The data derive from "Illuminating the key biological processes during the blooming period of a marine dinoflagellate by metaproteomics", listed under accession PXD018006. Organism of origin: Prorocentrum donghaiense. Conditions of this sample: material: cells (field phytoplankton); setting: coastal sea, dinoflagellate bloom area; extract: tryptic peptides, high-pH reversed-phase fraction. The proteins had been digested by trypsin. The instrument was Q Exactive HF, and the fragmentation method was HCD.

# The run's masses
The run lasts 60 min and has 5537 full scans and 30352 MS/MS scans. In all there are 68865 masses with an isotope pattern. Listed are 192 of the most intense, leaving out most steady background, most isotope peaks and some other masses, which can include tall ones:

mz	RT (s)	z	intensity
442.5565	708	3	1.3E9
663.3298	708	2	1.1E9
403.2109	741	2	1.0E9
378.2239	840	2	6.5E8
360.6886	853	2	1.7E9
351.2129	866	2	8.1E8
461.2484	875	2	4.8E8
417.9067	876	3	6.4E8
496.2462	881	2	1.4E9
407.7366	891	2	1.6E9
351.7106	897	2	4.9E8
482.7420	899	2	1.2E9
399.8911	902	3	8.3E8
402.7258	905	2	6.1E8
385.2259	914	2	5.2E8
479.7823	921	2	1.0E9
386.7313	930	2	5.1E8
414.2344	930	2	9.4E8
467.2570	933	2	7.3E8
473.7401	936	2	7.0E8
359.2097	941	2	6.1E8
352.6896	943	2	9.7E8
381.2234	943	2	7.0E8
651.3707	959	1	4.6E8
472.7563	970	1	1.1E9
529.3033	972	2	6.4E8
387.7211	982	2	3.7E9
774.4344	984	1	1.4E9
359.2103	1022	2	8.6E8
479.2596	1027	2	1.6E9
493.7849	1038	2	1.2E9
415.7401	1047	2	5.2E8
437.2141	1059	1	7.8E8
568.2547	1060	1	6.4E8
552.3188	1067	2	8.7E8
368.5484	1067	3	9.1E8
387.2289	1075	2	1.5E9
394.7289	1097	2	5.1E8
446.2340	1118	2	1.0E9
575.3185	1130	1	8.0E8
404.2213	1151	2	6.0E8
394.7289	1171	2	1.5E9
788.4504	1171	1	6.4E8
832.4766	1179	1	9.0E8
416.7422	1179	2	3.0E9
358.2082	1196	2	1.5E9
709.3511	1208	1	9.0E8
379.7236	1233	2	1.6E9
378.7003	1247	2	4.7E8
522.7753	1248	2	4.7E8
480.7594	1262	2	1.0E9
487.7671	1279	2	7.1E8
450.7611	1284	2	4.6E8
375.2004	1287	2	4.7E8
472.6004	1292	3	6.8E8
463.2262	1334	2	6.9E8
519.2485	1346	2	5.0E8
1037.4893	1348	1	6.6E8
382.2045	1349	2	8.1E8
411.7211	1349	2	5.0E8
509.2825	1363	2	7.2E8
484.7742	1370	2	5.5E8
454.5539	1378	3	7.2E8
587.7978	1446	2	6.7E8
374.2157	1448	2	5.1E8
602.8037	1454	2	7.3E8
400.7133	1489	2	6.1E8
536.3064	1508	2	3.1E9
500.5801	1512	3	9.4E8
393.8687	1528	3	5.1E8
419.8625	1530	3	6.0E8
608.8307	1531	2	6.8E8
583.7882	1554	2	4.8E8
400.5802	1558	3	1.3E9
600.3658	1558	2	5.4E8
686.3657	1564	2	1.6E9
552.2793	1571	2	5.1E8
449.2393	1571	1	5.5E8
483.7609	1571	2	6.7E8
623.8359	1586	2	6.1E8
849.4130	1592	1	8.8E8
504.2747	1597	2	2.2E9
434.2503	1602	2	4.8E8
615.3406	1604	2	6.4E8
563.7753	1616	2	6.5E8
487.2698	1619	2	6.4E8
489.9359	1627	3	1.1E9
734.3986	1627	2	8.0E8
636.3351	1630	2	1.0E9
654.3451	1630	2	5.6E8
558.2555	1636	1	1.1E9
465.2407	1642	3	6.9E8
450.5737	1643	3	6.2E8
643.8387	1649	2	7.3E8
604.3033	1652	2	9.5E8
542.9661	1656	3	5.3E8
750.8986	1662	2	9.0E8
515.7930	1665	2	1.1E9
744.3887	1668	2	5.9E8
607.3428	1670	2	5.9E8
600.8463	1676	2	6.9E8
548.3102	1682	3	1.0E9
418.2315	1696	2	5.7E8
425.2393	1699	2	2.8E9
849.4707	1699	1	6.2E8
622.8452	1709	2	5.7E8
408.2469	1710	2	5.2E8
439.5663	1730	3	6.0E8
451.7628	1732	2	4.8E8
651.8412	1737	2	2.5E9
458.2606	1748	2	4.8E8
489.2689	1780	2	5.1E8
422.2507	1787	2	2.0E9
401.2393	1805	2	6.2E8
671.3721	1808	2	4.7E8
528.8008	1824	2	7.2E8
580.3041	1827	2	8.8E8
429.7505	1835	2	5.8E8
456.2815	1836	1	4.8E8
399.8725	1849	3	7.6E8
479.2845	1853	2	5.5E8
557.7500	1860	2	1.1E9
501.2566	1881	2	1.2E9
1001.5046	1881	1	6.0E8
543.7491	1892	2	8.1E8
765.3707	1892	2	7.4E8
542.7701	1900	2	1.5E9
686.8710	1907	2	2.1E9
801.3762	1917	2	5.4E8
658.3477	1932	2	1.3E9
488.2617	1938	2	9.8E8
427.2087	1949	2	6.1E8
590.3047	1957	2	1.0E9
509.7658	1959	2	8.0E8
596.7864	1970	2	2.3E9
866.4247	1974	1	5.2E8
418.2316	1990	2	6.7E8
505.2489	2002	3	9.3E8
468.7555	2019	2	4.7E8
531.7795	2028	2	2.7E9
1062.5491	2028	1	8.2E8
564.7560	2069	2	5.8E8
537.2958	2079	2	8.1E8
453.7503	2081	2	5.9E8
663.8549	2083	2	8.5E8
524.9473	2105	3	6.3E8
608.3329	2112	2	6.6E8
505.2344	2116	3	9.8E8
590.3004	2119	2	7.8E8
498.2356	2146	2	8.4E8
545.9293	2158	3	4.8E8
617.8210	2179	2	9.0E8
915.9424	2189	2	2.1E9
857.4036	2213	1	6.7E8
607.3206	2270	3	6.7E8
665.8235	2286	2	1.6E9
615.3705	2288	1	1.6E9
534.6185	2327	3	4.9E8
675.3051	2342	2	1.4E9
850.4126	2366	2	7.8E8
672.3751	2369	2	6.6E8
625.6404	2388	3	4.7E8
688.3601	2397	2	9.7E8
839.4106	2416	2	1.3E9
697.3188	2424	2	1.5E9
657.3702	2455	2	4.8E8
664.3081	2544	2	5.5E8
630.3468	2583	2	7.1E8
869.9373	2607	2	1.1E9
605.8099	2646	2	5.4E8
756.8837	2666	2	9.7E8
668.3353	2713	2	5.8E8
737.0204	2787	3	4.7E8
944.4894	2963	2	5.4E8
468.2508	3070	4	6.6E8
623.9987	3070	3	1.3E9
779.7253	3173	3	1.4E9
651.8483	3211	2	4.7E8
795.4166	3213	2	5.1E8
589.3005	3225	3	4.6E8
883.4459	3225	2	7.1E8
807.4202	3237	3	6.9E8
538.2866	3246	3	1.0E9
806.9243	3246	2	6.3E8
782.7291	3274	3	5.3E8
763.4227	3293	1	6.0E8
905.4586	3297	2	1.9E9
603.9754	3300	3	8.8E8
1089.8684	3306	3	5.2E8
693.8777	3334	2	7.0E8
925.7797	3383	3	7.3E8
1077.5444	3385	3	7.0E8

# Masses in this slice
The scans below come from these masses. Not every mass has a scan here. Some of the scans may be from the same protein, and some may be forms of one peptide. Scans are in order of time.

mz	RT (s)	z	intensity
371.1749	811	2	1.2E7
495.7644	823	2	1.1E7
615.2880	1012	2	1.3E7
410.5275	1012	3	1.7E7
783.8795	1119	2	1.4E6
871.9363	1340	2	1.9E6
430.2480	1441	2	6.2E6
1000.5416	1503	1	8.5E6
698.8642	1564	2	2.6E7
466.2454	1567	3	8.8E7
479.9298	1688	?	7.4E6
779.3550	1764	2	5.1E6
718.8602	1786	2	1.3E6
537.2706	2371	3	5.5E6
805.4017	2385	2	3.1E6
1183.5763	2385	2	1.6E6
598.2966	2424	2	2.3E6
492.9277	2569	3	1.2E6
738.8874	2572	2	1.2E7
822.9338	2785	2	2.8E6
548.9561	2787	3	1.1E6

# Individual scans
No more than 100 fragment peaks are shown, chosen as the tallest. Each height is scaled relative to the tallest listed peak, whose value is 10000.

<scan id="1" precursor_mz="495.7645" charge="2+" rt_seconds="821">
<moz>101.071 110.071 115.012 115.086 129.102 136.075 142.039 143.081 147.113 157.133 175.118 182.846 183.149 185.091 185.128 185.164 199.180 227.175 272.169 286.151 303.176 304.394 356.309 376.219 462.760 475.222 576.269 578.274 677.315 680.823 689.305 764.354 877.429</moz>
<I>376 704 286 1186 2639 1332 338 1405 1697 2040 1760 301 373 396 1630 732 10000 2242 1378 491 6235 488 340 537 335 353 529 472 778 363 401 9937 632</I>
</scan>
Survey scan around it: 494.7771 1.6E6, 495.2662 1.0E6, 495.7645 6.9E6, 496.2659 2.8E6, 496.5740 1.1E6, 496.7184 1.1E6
Annotation:
m/z 175.118: y1+
m/z 303.176: y2+
m/z 475.222: y4+
m/z 576.269: y5+
m/z 677.315: y6+
m/z 764.354: y7+
m/z 877.429: y8+
m/z 227.175: b2+
m/z 286.151: y2-NH3+
m/z 199.180: a2+
m/z 101.071: imm(Q)
Sequence: IISTTGDQR
Probability correct: 99%
Lower-ranked matches: nothing close
From: hydroxymethylbilane synthase (PCOR1329_LOCUS19190, A0ABN9RB04, Prorocentrum cordatum)

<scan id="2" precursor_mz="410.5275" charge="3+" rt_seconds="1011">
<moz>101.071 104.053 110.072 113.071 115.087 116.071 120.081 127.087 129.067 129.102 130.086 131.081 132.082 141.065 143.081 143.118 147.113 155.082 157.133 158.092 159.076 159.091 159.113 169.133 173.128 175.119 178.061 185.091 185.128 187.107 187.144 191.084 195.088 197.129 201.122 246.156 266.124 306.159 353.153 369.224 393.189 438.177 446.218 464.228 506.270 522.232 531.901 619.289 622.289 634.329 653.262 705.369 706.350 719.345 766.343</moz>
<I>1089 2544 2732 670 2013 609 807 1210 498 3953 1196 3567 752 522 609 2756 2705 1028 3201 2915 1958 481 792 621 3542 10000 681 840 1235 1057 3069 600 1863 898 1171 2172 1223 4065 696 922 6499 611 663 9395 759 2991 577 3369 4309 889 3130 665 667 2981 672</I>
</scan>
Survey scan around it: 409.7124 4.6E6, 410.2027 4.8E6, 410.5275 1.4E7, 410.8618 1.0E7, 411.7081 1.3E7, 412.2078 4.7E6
Annotation:
m/z 175.119: y1+
m/z 306.159: y2+
m/z 393.189: y3+
m/z 464.228: y4+
m/z 634.329: y6+
m/z 159.076: b2+
m/z 353.153: b4+
m/z 653.262: b8+
m/z 766.343: b9+
m/z 158.092: y1-NH3+
m/z 446.218: y4-H2O+
m/z 141.065: b2-H2O+
m/z 131.081: a2+
m/z 101.071: AG-CO internal
m/z 129.067: AG internal
m/z 157.133: LA-CO internal
m/z 185.128: LA internal
m/z 195.088: GH internal
m/z 266.124: AGH internal
m/z 104.053: imm(M)
m/z 110.072: imm(H)
Sequence: SAGHAGDGLASMR
Probability correct: 99%
Lower-ranked matches: nothing close
From: hydroxymethylbilane synthase (PCOR1329_LOCUS19190, A0ABN9RB04, Prorocentrum cordatum)

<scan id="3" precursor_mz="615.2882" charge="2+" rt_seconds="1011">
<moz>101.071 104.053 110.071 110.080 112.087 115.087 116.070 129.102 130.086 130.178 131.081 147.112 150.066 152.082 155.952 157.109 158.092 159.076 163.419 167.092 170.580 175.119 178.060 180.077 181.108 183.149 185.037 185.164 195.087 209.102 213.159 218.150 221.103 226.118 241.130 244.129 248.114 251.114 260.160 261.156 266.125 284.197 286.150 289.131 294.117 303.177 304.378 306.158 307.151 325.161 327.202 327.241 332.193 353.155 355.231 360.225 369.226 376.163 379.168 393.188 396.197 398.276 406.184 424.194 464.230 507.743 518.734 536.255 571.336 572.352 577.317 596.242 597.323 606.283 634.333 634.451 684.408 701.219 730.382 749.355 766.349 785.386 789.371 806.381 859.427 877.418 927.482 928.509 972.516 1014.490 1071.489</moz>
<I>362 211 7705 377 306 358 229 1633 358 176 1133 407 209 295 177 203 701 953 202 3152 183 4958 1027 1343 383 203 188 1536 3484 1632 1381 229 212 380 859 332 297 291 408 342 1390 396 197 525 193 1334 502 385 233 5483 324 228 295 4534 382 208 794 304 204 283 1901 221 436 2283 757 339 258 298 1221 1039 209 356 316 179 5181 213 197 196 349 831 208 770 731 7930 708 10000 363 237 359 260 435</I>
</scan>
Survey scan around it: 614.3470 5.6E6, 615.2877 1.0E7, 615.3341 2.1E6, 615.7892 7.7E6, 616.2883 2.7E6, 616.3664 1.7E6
Same neutral mass as scan 2, in a different charge state and at about the same time. Shared peaks include scan 2's b2+, b4+, b9+, y1+, y2+, y3+, y4+ and y6+.
Annotation:
m/z 175.119: y1+
m/z 306.158: y2+
m/z 393.188: y3+
m/z 464.230: y4+
m/z 577.317: y5+
m/z 634.333: y6+
m/z 749.355: y7+
m/z 806.381: y8+
m/z 877.418: y9+
m/z 1014.490: y10+
m/z 507.743: y10++
m/z 1071.489: y11+
m/z 536.255: y11++
m/z 159.076: b2+
m/z 353.155: b4+
m/z 424.194: b5+
m/z 596.242: b7+
m/z 766.349: b9+
m/z 157.109: y1-H2O+
m/z 158.092: y1-NH3+
m/z 289.131: y2-NH3+
m/z 376.163: y3-NH3+
m/z 406.184: b5-H2O+
m/z 131.081: a2+
m/z 325.161: a4+
m/z 396.197: a5+
m/z 606.283: prec-H2O++
m/z 167.092: GH-CO internal
m/z 181.108: HA-CO internal
m/z 195.087: GH internal
m/z 209.102: HA internal
m/z 266.125: AGH internal
m/z 104.053: imm(M)
m/z 110.071: imm(H)
m/z 112.087: imm(R-NH3)
Sequence: SAGHAGDGLASMR
Probability correct: 99%
Lower-ranked matches: nothing close
From: hydroxymethylbilane synthase (PCOR1329_LOCUS19190, A0ABN9RB04, Prorocentrum cordatum)

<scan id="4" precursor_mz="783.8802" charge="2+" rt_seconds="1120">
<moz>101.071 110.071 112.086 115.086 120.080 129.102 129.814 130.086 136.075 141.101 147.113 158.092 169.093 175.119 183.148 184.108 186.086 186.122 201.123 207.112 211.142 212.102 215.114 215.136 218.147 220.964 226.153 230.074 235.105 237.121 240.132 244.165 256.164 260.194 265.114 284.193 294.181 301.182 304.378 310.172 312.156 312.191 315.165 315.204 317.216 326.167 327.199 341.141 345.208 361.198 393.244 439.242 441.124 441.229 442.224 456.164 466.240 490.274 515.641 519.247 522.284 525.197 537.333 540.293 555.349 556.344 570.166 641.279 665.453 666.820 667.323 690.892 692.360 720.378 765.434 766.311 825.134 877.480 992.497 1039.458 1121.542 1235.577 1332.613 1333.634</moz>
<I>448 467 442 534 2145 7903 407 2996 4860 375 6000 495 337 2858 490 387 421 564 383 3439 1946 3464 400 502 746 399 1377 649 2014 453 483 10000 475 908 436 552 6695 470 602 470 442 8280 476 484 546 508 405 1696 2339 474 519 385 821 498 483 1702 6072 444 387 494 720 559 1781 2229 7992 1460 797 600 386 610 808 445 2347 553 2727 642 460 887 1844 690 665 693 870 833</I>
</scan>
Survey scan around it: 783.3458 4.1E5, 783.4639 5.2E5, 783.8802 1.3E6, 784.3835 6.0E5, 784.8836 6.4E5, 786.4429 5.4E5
Annotation:
m/z 147.113: y1+
m/z 294.181: y2+
m/z 393.244: y3+
m/z 692.360: y6+
m/z 877.480: y8+
m/z 439.242: y8++
m/z 992.497: y9+
m/z 1121.542: y10+
m/z 1235.577: y11+
m/z 1332.613: y12+
m/z 666.820: y12++
m/z 235.105: b2+
m/z 130.086: y1-NH3+
m/z 207.112: a2+
m/z 341.141: PNE internal
m/z 456.164: PNED internal
m/z 641.279: PNEDGK internal
m/z 120.080: imm(F)
m/z 136.075: imm(Y)
m/z 667.323: y12++ 13C
Sequence: YAPNEDGKGQNVFK
Probability correct: 95%
Lower-ranked matches: nothing close
From: UBC core domain-containing protein (PCOR1329_LOCUS27671, A0ABN9SBF3, Prorocentrum cordatum)

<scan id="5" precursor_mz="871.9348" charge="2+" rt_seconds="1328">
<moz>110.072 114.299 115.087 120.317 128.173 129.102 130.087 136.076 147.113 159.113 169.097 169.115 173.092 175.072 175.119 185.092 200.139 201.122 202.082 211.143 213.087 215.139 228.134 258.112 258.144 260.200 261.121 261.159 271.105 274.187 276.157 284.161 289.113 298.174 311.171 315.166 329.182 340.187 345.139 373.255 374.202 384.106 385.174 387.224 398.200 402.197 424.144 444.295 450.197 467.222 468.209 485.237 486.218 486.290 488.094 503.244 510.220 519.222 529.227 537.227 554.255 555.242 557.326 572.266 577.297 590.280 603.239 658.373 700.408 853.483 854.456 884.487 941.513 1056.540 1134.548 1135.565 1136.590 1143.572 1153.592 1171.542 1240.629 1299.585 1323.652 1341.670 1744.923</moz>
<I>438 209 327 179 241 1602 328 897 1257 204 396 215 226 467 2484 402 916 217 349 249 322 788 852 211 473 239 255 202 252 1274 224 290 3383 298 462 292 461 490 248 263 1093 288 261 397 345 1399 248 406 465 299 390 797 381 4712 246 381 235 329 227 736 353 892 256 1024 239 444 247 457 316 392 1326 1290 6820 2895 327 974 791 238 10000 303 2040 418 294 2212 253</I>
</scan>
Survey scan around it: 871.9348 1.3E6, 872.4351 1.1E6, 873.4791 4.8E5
Annotation:
m/z 175.119: y1+
m/z 274.187: y2+
m/z 373.255: y3+
m/z 444.295: y4+
m/z 700.408: y6+
m/z 884.487: y8+
m/z 941.513: y9+
m/z 1056.540: y10+
m/z 1153.592: y11+
m/z 577.297: y11++
m/z 1240.629: y12+
m/z 1341.670: y13+
m/z 175.072: b2+
m/z 289.113: b3+
m/z 402.197: b4+
m/z 503.244: b5+
m/z 590.280: b6+
m/z 1299.585: b13+
m/z 1323.652: y13-H2O+
m/z 271.105: b3-H2O+
m/z 385.174: b4-NH3+
m/z 485.237: b5-H2O+
m/z 486.218: b5-NH3+
m/z 572.266: b6-H2O+
m/z 261.121: a3+
m/z 374.202: a4+
m/z 185.092: SP internal
m/z 200.139: NL-CO internal
m/z 202.082: SN internal
m/z 213.087: PN(deam) internal
m/z 215.139: LT internal
m/z 228.134: NL internal
m/z 311.171: NLT-H2O internal
m/z 315.166: SNL internal
m/z 329.182: NLT internal
Sequence: SSNLTSPN(deam)GPSQQAVVR
Probability correct: 99%
Lower-ranked matches: nothing close
From: Uncharacterized protein (PCOR1329_LOCUS63255, A0ABN9W3Y1, Prorocentrum cordatum)

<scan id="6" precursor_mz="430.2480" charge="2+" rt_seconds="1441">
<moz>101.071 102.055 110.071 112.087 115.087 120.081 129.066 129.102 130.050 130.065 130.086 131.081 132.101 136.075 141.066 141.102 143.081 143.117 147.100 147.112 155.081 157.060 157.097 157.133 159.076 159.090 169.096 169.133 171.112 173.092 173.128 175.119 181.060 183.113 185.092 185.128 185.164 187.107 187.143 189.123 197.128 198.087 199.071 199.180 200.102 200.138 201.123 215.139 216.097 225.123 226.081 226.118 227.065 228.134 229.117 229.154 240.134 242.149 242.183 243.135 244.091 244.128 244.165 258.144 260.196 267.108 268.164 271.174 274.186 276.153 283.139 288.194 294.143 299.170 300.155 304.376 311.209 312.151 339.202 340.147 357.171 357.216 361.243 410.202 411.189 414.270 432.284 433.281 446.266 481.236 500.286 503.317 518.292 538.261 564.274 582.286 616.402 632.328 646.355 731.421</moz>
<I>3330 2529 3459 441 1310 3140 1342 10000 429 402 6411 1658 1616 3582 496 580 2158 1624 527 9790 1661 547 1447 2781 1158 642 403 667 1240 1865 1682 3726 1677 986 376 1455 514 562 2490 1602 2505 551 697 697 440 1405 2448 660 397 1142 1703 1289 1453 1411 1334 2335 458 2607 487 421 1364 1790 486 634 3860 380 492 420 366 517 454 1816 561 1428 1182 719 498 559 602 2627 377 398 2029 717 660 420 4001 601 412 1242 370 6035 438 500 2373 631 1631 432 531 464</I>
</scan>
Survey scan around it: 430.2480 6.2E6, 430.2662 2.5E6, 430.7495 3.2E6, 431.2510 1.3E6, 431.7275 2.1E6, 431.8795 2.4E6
Annotation:
m/z 147.112: y1+
m/z 432.284: y4+
m/z 503.317: y5+
m/z 616.402: y6+
m/z 731.421: y7+
m/z 129.066: b2+
m/z 244.091: b3+
m/z 357.171: b4+
m/z 129.102: y1-H2O+
m/z 130.086: y1-NH3+
m/z 229.154: y2-NH3+
m/z 414.270: y4-H2O+
m/z 357.216: y7-H2O++
m/z 226.081: b3-H2O+
m/z 410.202: b5-H2O+
m/z 101.071: a2+
m/z 216.097: a3+
m/z 240.134: AVS-H2O internal
m/z 258.144: AVS internal
m/z 300.155: ADL internal
Sequence: GADLAVSVK
Probability correct: 70%
Lower-ranked matches: nothing close
From: Protein kinase domain-containing protein (PCOR1329_LOCUS41433, A0ABN9TQV5, Prorocentrum cordatum), if the peptide is right

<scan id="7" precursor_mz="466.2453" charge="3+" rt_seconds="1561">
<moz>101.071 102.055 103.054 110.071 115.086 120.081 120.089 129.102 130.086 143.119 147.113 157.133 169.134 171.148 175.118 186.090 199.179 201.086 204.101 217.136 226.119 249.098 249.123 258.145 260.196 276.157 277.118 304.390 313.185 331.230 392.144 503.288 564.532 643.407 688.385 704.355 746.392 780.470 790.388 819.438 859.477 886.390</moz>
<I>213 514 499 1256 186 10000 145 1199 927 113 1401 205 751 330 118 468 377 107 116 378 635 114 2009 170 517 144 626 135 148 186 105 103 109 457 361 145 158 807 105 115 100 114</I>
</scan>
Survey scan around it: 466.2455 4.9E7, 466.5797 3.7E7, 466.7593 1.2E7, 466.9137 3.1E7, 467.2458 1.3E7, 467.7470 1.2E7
Annotation:
m/z 147.113: y1+
m/z 260.196: y2+
m/z 331.230: y3+
m/z 643.407: y6+
m/z 780.470: y7+
m/z 503.288: y9++
m/z 277.118: b2+
m/z 392.144: b3+
m/z 129.102: y1-H2O+
m/z 130.086: y1-NH3+
m/z 249.123: a2+
m/z 226.119: PQ internal
m/z 313.185: AQL internal
m/z 101.071: imm(Q)
m/z 102.055: imm(E)
m/z 110.071: imm(H)
m/z 120.081: imm(F)
Sequence: FEDPQHAQLALK
Probability correct: 99%
Lower-ranked matches: nothing close
From: RRM domain-containing protein (PCOR1329_LOCUS31223, A0ABN9SPA7, Prorocentrum cordatum)

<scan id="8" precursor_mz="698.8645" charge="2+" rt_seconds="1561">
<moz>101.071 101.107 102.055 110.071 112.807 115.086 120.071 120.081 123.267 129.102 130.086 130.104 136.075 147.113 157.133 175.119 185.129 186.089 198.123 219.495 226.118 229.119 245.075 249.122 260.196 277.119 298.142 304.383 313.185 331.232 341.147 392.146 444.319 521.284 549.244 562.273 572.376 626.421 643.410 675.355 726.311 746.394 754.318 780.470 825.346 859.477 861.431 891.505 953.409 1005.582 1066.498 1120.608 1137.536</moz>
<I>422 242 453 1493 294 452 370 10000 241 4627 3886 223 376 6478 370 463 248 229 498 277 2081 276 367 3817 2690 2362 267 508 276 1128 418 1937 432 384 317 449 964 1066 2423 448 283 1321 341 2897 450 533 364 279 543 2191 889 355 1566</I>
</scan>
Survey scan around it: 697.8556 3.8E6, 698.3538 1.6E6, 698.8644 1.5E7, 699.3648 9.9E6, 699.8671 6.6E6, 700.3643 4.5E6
Same neutral mass as scan 7, at another charge and at about the same time. Shared peaks include scan 7's b2+, b3+, y1+, y2+, y3+, y6+ and y7+.
Annotation:
m/z 147.113: y1+
m/z 260.196: y2+
m/z 331.232: y3+
m/z 444.319: y4+
m/z 572.376: y5+
m/z 643.410: y6+
m/z 780.470: y7+
m/z 1005.582: y9+
m/z 1120.608: y10+
m/z 277.119: b2+
m/z 392.146: b3+
m/z 754.318: b6+
m/z 825.346: b7+
m/z 953.409: b8+
m/z 1066.498: b9+
m/z 1137.536: b10+
m/z 129.102: y1-H2O+
m/z 130.086: y1-NH3+
m/z 891.505: y8-NH3+
m/z 249.122: a2+
m/z 157.133: LA-CO internal
m/z 185.129: LA internal
m/z 198.123: PQ-CO internal
m/z 226.118: PQ internal
m/z 245.075: ED internal
m/z 313.185: AQL internal
m/z 341.147: DPQ internal
m/z 562.273: PQHAQ internal
m/z 675.355: PQHAQL internal
m/z 101.071: imm(Q)
m/z 101.107: imm(K)
m/z 102.055: imm(E)
m/z 110.071: imm(H)
m/z 120.081: imm(F)
m/z 130.104: y1-H2O+ 13C
Sequence: FEDPQHAQLALK
Probability correct: 99%
Lower-ranked matches: nothing close
From: RRM domain-containing protein (PCOR1329_LOCUS31223, A0ABN9SPA7, Prorocentrum cordatum)

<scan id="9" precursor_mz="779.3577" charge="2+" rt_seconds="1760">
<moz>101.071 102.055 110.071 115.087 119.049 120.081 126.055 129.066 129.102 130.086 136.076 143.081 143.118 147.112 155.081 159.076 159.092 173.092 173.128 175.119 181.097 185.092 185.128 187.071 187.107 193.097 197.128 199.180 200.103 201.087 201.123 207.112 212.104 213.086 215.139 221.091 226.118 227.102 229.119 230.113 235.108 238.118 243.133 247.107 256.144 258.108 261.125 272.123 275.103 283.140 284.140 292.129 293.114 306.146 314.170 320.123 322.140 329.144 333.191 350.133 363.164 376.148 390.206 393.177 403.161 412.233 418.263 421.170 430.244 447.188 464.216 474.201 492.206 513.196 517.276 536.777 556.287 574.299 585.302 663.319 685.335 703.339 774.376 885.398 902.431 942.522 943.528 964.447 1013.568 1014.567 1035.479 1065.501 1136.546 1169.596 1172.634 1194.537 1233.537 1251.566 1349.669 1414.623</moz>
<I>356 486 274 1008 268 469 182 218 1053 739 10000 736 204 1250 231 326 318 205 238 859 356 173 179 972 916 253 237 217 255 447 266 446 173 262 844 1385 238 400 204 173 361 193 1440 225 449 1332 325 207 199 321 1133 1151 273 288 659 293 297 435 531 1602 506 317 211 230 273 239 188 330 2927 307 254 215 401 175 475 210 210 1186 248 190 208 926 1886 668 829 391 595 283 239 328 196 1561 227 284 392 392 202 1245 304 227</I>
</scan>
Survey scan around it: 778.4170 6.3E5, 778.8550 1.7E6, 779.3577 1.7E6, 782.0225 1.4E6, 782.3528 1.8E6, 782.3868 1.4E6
Annotation:
m/z 147.112: y1+
m/z 333.191: y2+
m/z 430.244: y3+
m/z 517.276: y4+
m/z 574.299: y5+
m/z 703.339: y6+
m/z 774.376: y7+
m/z 902.431: y8+
m/z 1065.501: y9+
m/z 1194.537: y10+
m/z 1251.566: y11+
m/z 1414.623: y12+
m/z 143.081: b2+
m/z 306.146: b3+
m/z 363.164: b4+
m/z 492.206: b5+
m/z 129.102: y1-H2O+
m/z 130.086: y1-NH3+
m/z 412.233: y3-H2O+
m/z 556.287: y5-H2O+
m/z 685.335: y6-H2O+
m/z 885.398: y8-NH3+
m/z 1233.537: y11-H2O+
m/z 474.201: b5-H2O+
m/z 115.087: a2+
m/z 464.216: a5+
m/z 159.076: GE-CO internal
m/z 173.092: AE-CO internal
m/z 185.092: SP internal
m/z 187.071: GE internal
m/z 193.097: YG-CO internal
m/z 200.103: QA internal
m/z 201.087: AE internal
m/z 207.112: AY-CO internal
m/z 221.091: YG internal
m/z 235.108: AY internal
m/z 256.144: PW-CO internal
m/z 258.108: AEG internal
m/z 275.103: EY-H2O internal
m/z 284.140: PW internal
m/z 292.129: YQ internal
m/z 293.114: EY internal
m/z 329.144: QAE internal
m/z 350.133: YGE internal
m/z 403.161: EYQ-H2O internal
m/z 421.170: EYQ internal
m/z 513.196: YGEY internal
m/z 101.071: imm(Q)
m/z 102.055: imm(E)
m/z 136.076: imm(Y)
m/z 159.092: imm(W)
Sequence: AAYGEYQAEGSPWK isolated at M+1
Probability correct: 99%
Lower-ranked matches: nothing close
From: Glutamate synthase (NADPH) (PCOR1329_LOCUS71976, A0ABN9WZH1, Prorocentrum cordatum)

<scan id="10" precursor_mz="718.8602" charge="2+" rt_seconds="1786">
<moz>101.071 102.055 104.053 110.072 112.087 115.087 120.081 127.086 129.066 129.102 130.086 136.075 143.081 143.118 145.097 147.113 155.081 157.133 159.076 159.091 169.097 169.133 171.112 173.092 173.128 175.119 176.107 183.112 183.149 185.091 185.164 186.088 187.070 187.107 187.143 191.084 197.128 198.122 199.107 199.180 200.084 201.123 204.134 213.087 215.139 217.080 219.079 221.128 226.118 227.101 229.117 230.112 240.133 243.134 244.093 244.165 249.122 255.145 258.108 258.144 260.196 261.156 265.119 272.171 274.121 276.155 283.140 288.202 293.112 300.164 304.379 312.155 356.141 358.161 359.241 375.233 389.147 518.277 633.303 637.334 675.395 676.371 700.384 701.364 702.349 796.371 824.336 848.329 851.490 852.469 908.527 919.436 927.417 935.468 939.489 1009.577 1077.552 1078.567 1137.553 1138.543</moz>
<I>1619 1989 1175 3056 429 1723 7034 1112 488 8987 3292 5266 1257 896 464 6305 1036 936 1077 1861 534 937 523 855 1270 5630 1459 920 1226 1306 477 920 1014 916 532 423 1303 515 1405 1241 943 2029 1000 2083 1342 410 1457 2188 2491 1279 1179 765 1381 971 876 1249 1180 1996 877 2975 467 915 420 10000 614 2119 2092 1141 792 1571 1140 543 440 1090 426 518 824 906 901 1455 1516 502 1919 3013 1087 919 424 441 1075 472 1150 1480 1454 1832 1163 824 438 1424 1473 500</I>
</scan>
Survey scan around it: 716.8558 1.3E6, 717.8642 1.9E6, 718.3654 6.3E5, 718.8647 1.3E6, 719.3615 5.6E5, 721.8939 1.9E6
Annotation:
m/z 147.113: y1+
m/z 276.155: y2+
m/z 518.277: y4+
m/z 633.303: y5+
m/z 796.371: y6+
m/z 927.417: y7+
m/z 1137.553: y9+
m/z 300.164: b3+
m/z 919.436: b8+
m/z 129.102: y1-H2O+
m/z 130.086: y1-NH3+
m/z 258.144: y2-H2O+
m/z 169.097: b2-NH3+
m/z 283.140: b3-NH3+
m/z 272.171: a3+
m/z 358.161: DLE internal
m/z 102.055: imm(E)
m/z 104.053: imm(M)
m/z 136.075: imm(Y)
Sequence: KGNPIMYDLEEK
Probability correct: 75%
Lower-ranked matches: nothing close

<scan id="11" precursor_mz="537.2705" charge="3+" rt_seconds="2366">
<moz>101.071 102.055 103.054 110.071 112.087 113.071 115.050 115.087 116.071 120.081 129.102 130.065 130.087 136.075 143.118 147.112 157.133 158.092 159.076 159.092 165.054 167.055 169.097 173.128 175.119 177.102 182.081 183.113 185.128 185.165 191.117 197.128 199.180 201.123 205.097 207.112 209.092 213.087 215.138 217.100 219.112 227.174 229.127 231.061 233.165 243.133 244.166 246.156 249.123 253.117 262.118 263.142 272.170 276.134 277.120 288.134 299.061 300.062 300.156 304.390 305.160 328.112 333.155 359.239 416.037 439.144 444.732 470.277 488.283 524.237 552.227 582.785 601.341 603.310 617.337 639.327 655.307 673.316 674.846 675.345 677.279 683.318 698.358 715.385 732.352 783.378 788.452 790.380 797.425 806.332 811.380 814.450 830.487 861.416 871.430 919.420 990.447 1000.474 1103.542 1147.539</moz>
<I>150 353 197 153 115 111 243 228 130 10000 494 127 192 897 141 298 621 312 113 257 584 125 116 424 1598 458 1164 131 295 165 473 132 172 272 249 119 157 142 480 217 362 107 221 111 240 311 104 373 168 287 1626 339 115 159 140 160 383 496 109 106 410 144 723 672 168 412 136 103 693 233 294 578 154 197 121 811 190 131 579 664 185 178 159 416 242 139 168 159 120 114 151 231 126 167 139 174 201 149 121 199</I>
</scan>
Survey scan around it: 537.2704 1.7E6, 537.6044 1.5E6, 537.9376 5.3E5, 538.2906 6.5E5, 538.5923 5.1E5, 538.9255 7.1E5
Annotation: nothing assigned
Sequence: no peptide assigned

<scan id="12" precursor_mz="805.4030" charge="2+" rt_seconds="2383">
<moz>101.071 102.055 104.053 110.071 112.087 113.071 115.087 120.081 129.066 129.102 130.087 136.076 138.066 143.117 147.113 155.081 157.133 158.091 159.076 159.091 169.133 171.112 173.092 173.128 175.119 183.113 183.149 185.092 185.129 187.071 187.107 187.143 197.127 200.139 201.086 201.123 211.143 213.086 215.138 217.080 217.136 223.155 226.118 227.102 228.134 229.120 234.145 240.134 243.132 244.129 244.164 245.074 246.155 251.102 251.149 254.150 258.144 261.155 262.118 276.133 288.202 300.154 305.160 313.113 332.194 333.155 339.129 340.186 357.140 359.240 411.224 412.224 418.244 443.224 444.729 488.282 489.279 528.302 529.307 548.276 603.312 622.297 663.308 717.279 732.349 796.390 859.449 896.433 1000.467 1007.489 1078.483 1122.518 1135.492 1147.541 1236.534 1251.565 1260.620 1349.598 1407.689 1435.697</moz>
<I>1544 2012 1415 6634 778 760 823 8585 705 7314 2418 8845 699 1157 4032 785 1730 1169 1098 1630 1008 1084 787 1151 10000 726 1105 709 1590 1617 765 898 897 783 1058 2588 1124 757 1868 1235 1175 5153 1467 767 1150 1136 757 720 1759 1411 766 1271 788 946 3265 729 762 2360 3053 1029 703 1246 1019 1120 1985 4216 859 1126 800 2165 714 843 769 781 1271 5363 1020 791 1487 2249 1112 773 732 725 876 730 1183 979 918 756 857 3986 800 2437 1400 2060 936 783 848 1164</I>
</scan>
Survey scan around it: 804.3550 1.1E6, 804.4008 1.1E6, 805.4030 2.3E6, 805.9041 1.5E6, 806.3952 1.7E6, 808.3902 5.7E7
Annotation: nothing assigned
Sequence: none found

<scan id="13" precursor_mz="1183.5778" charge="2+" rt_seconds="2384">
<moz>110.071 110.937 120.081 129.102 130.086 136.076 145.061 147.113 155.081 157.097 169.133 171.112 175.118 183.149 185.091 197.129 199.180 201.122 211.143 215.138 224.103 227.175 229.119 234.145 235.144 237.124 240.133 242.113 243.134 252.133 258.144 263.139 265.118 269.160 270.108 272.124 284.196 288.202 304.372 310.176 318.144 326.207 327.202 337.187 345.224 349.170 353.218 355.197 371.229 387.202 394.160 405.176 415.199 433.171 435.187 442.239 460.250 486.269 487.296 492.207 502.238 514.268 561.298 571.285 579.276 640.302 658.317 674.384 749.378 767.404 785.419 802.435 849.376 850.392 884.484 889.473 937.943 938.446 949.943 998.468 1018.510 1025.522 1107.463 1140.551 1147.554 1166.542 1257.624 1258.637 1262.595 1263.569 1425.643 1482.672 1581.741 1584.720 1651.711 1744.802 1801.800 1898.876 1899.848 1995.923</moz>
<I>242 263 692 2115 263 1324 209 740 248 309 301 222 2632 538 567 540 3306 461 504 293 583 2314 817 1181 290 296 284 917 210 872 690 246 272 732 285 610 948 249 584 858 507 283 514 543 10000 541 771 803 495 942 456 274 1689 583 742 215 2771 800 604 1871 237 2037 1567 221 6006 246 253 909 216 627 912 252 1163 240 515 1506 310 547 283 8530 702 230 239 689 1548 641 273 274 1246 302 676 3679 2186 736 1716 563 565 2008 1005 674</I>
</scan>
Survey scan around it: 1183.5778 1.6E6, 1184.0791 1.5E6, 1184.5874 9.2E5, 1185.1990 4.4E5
Annotation: nothing assigned
Sequence: not identified

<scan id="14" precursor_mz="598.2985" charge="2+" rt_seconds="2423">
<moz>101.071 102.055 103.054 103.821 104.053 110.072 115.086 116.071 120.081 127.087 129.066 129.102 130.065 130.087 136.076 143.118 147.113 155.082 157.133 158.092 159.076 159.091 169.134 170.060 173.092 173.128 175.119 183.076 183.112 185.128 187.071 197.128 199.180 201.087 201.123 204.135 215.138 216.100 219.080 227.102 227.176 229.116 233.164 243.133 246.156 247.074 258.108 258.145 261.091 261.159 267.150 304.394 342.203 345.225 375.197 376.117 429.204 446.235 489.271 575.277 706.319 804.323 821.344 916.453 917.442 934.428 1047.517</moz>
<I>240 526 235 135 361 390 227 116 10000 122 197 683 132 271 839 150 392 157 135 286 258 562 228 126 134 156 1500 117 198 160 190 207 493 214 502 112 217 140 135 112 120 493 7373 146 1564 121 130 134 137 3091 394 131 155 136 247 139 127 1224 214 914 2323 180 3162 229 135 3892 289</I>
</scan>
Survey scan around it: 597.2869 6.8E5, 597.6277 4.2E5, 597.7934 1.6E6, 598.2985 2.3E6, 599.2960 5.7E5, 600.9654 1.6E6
Annotation:
m/z 175.119: y1+
m/z 246.156: y2+
m/z 375.197: y3+
m/z 446.235: y4+
m/z 575.277: y5+
m/z 706.319: y6+
m/z 821.344: y7+
m/z 934.428: y8+
m/z 1047.517: y9+
m/z 261.159: b2+
m/z 489.271: b4+
m/z 158.092: y1-NH3+
m/z 429.204: y4-NH3+
m/z 804.323: y7-NH3+
m/z 233.164: a2+
m/z 173.092: EA-CO internal
m/z 183.076: EA-H2O internal
m/z 199.180: LL-CO internal
m/z 201.087: EA internal
m/z 201.123: LD-CO internal
m/z 219.080: DM-CO internal
m/z 227.176: LL internal
m/z 229.116: LD internal
m/z 247.074: DM internal
m/z 261.091: ME internal
m/z 342.203: LLD internal
m/z 376.117: DME internal
m/z 102.055: imm(E)
m/z 104.053: imm(M)
m/z 120.081: imm(F)
Sequence: FLLDMEAEAR isolated at M+1
Probability correct: 99%
Lower-ranked matches: nothing close
From: Uncharacterized protein (PCOR1329_LOCUS63255, A0ABN9W3Y1, Prorocentrum cordatum)

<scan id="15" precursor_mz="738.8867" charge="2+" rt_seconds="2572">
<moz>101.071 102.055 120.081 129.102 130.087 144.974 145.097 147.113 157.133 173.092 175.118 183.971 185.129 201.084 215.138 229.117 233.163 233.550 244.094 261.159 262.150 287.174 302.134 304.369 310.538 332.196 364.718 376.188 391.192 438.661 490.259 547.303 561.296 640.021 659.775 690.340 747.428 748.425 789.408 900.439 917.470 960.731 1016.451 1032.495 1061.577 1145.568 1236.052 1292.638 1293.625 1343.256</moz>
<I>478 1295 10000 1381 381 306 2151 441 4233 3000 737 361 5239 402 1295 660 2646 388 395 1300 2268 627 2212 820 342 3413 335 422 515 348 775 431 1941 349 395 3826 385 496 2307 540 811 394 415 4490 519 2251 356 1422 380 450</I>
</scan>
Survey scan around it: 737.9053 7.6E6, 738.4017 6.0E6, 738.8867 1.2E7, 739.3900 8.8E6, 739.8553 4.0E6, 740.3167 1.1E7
Annotation:
m/z 175.118: y1+
m/z 262.150: y2+
m/z 391.192: y3+
m/z 490.259: y4+
m/z 561.296: y5+
m/z 690.340: y6+
m/z 789.408: y7+
m/z 917.470: y8+
m/z 1032.495: y9+
m/z 1145.568: y10+
m/z 1292.638: y11+
m/z 185.129: b2+
m/z 332.196: b3+
m/z 900.439: y8-NH3+
m/z 157.133: a2+
m/z 173.092: EA-CO internal
m/z 201.084: EA internal
m/z 229.117: LD internal
m/z 233.163: IF-CO internal
m/z 244.094: DQ internal
m/z 261.159: IF internal
m/z 376.188: FLD internal
m/z 101.071: imm(Q)
m/z 102.055: imm(E)
m/z 120.081: imm(F)
Sequence: AIFLDQVEAVESR
Probability correct: 99%
Lower-ranked matches: nothing close
From: Sulfotransferase domain-containing protein (PCOR1329_LOCUS35434, A0ABN9T5G8, Prorocentrum cordatum)

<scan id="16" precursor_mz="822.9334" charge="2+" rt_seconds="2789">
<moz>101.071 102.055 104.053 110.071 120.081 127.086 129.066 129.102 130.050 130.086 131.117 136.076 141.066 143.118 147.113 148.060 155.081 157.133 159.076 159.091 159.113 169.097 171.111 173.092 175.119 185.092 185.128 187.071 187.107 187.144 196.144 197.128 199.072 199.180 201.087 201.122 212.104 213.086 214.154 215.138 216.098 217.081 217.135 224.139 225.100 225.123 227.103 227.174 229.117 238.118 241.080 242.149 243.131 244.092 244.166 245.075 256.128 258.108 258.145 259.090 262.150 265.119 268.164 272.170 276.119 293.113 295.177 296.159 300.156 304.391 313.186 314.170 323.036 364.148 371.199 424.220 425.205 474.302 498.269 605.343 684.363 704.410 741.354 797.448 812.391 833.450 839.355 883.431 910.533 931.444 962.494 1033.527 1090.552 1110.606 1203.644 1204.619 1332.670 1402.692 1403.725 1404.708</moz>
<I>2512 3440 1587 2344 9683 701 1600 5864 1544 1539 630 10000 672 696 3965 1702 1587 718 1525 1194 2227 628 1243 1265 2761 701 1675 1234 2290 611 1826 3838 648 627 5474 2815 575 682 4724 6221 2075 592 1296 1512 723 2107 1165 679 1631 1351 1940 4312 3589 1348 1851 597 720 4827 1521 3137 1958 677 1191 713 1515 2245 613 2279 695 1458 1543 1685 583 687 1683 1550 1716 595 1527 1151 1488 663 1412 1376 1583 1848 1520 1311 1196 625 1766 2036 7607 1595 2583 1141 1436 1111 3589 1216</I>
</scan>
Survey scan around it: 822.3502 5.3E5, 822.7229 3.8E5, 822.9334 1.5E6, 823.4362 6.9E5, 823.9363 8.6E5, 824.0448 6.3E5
Annotation:
m/z 175.119: y1+
m/z 262.150: y2+
m/z 474.302: y4+
m/z 605.343: y5+
m/z 704.410: y6+
m/z 833.450: y7+
m/z 962.494: y8+
m/z 1033.527: y9+
m/z 1090.552: y10+
m/z 1203.644: y11+
m/z 1332.670: y12+
m/z 1403.725: y13+
m/z 242.149: b2+
m/z 313.186: b3+
m/z 224.139: b2-H2O+
m/z 225.123: b2-NH3+
m/z 295.177: b3-H2O+
m/z 296.159: b3-NH3+
m/z 424.220: b4-H2O+
m/z 425.205: b4-NH3+
m/z 101.071: a1+
m/z 214.154: a2+
m/z 258.108: GAE internal
m/z 300.156: ELG internal
m/z 314.170: LAE internal
m/z 102.055: imm(E)
m/z 104.053: imm(M)
Sequence: QLAELGAEEVMLVSR
Probability correct: 99%
Lower-ranked matches: nothing close
From: Uncharacterized protein (PCOR1329_LOCUS63255, A0ABN9W3Y1, Prorocentrum cordatum)

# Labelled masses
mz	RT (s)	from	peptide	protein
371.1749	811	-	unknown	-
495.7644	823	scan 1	IISTTGDQR	hydroxymethylbilane synthase (A0ABN9RB04)
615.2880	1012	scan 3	SAGHAGDGLASMR	hydroxymethylbilane synthase (A0ABN9RB04)
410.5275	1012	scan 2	SAGHAGDGLASMR	hydroxymethylbilane synthase (A0ABN9RB04)
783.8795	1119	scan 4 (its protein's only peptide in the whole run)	YAPNEDGKGQNVFK	UBC core domain-containing protein (A0ABN9SBF3) (rests on one peptide)
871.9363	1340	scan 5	SSNLTSPN(deam)GPSQQAVVR	Uncharacterized protein (A0ABN9W3Y1)
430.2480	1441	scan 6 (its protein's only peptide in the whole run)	GADLAVSVK (uncertain)	Protein kinase domain-containing protein (A0ABN9TQV5), if the peptide is right (rests on one peptide)
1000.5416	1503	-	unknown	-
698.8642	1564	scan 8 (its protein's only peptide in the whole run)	FEDPQHAQLALK	RRM domain-containing protein (A0ABN9SPA7) (rests on one peptide)
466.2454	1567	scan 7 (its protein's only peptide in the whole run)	FEDPQHAQLALK	RRM domain-containing protein (A0ABN9SPA7) (rests on one peptide)
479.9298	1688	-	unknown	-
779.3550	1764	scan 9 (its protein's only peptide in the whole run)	AAYGEYQAEGSPWK isolated at M+1	Glutamate synthase (NADPH) (A0ABN9WZH1) (rests on one peptide)
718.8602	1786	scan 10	KGNPIMYDLEEK (uncertain)	-
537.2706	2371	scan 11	unknown	-
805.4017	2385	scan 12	unknown	-
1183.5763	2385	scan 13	unknown	-
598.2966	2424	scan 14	FLLDMEAEAR isolated at M+1	Uncharacterized protein (A0ABN9W3Y1)
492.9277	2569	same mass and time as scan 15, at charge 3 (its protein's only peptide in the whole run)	AIFLDQVEAVESR	Sulfotransferase domain-containing protein (A0ABN9T5G8) (rests on one peptide)
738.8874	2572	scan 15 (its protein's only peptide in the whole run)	AIFLDQVEAVESR	Sulfotransferase domain-containing protein (A0ABN9T5G8) (rests on one peptide)
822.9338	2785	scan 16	QLAELGAEEVMLVSR	Uncharacterized protein (A0ABN9W3Y1)
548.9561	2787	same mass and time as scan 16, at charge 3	QLAELGAEEVMLVSR	Uncharacterized protein (A0ABN9W3Y1)

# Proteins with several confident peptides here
- Scans 1, 2 and 3: 2 peptides of hydroxymethylbilane synthase (PCOR1329_LOCUS19190, A0ABN9RB04, Prorocentrum cordatum). These scans cover residues 171-179 and 1828-1840 of its 2833 residues.
- Scans 5, 14 and 16: 3 peptides of Uncharacterized protein (PCOR1329_LOCUS63255, A0ABN9W3Y1, Prorocentrum cordatum). These scans cover residues 13262-13276, 13892-13908 and 15481-15490 of its 15912 residues.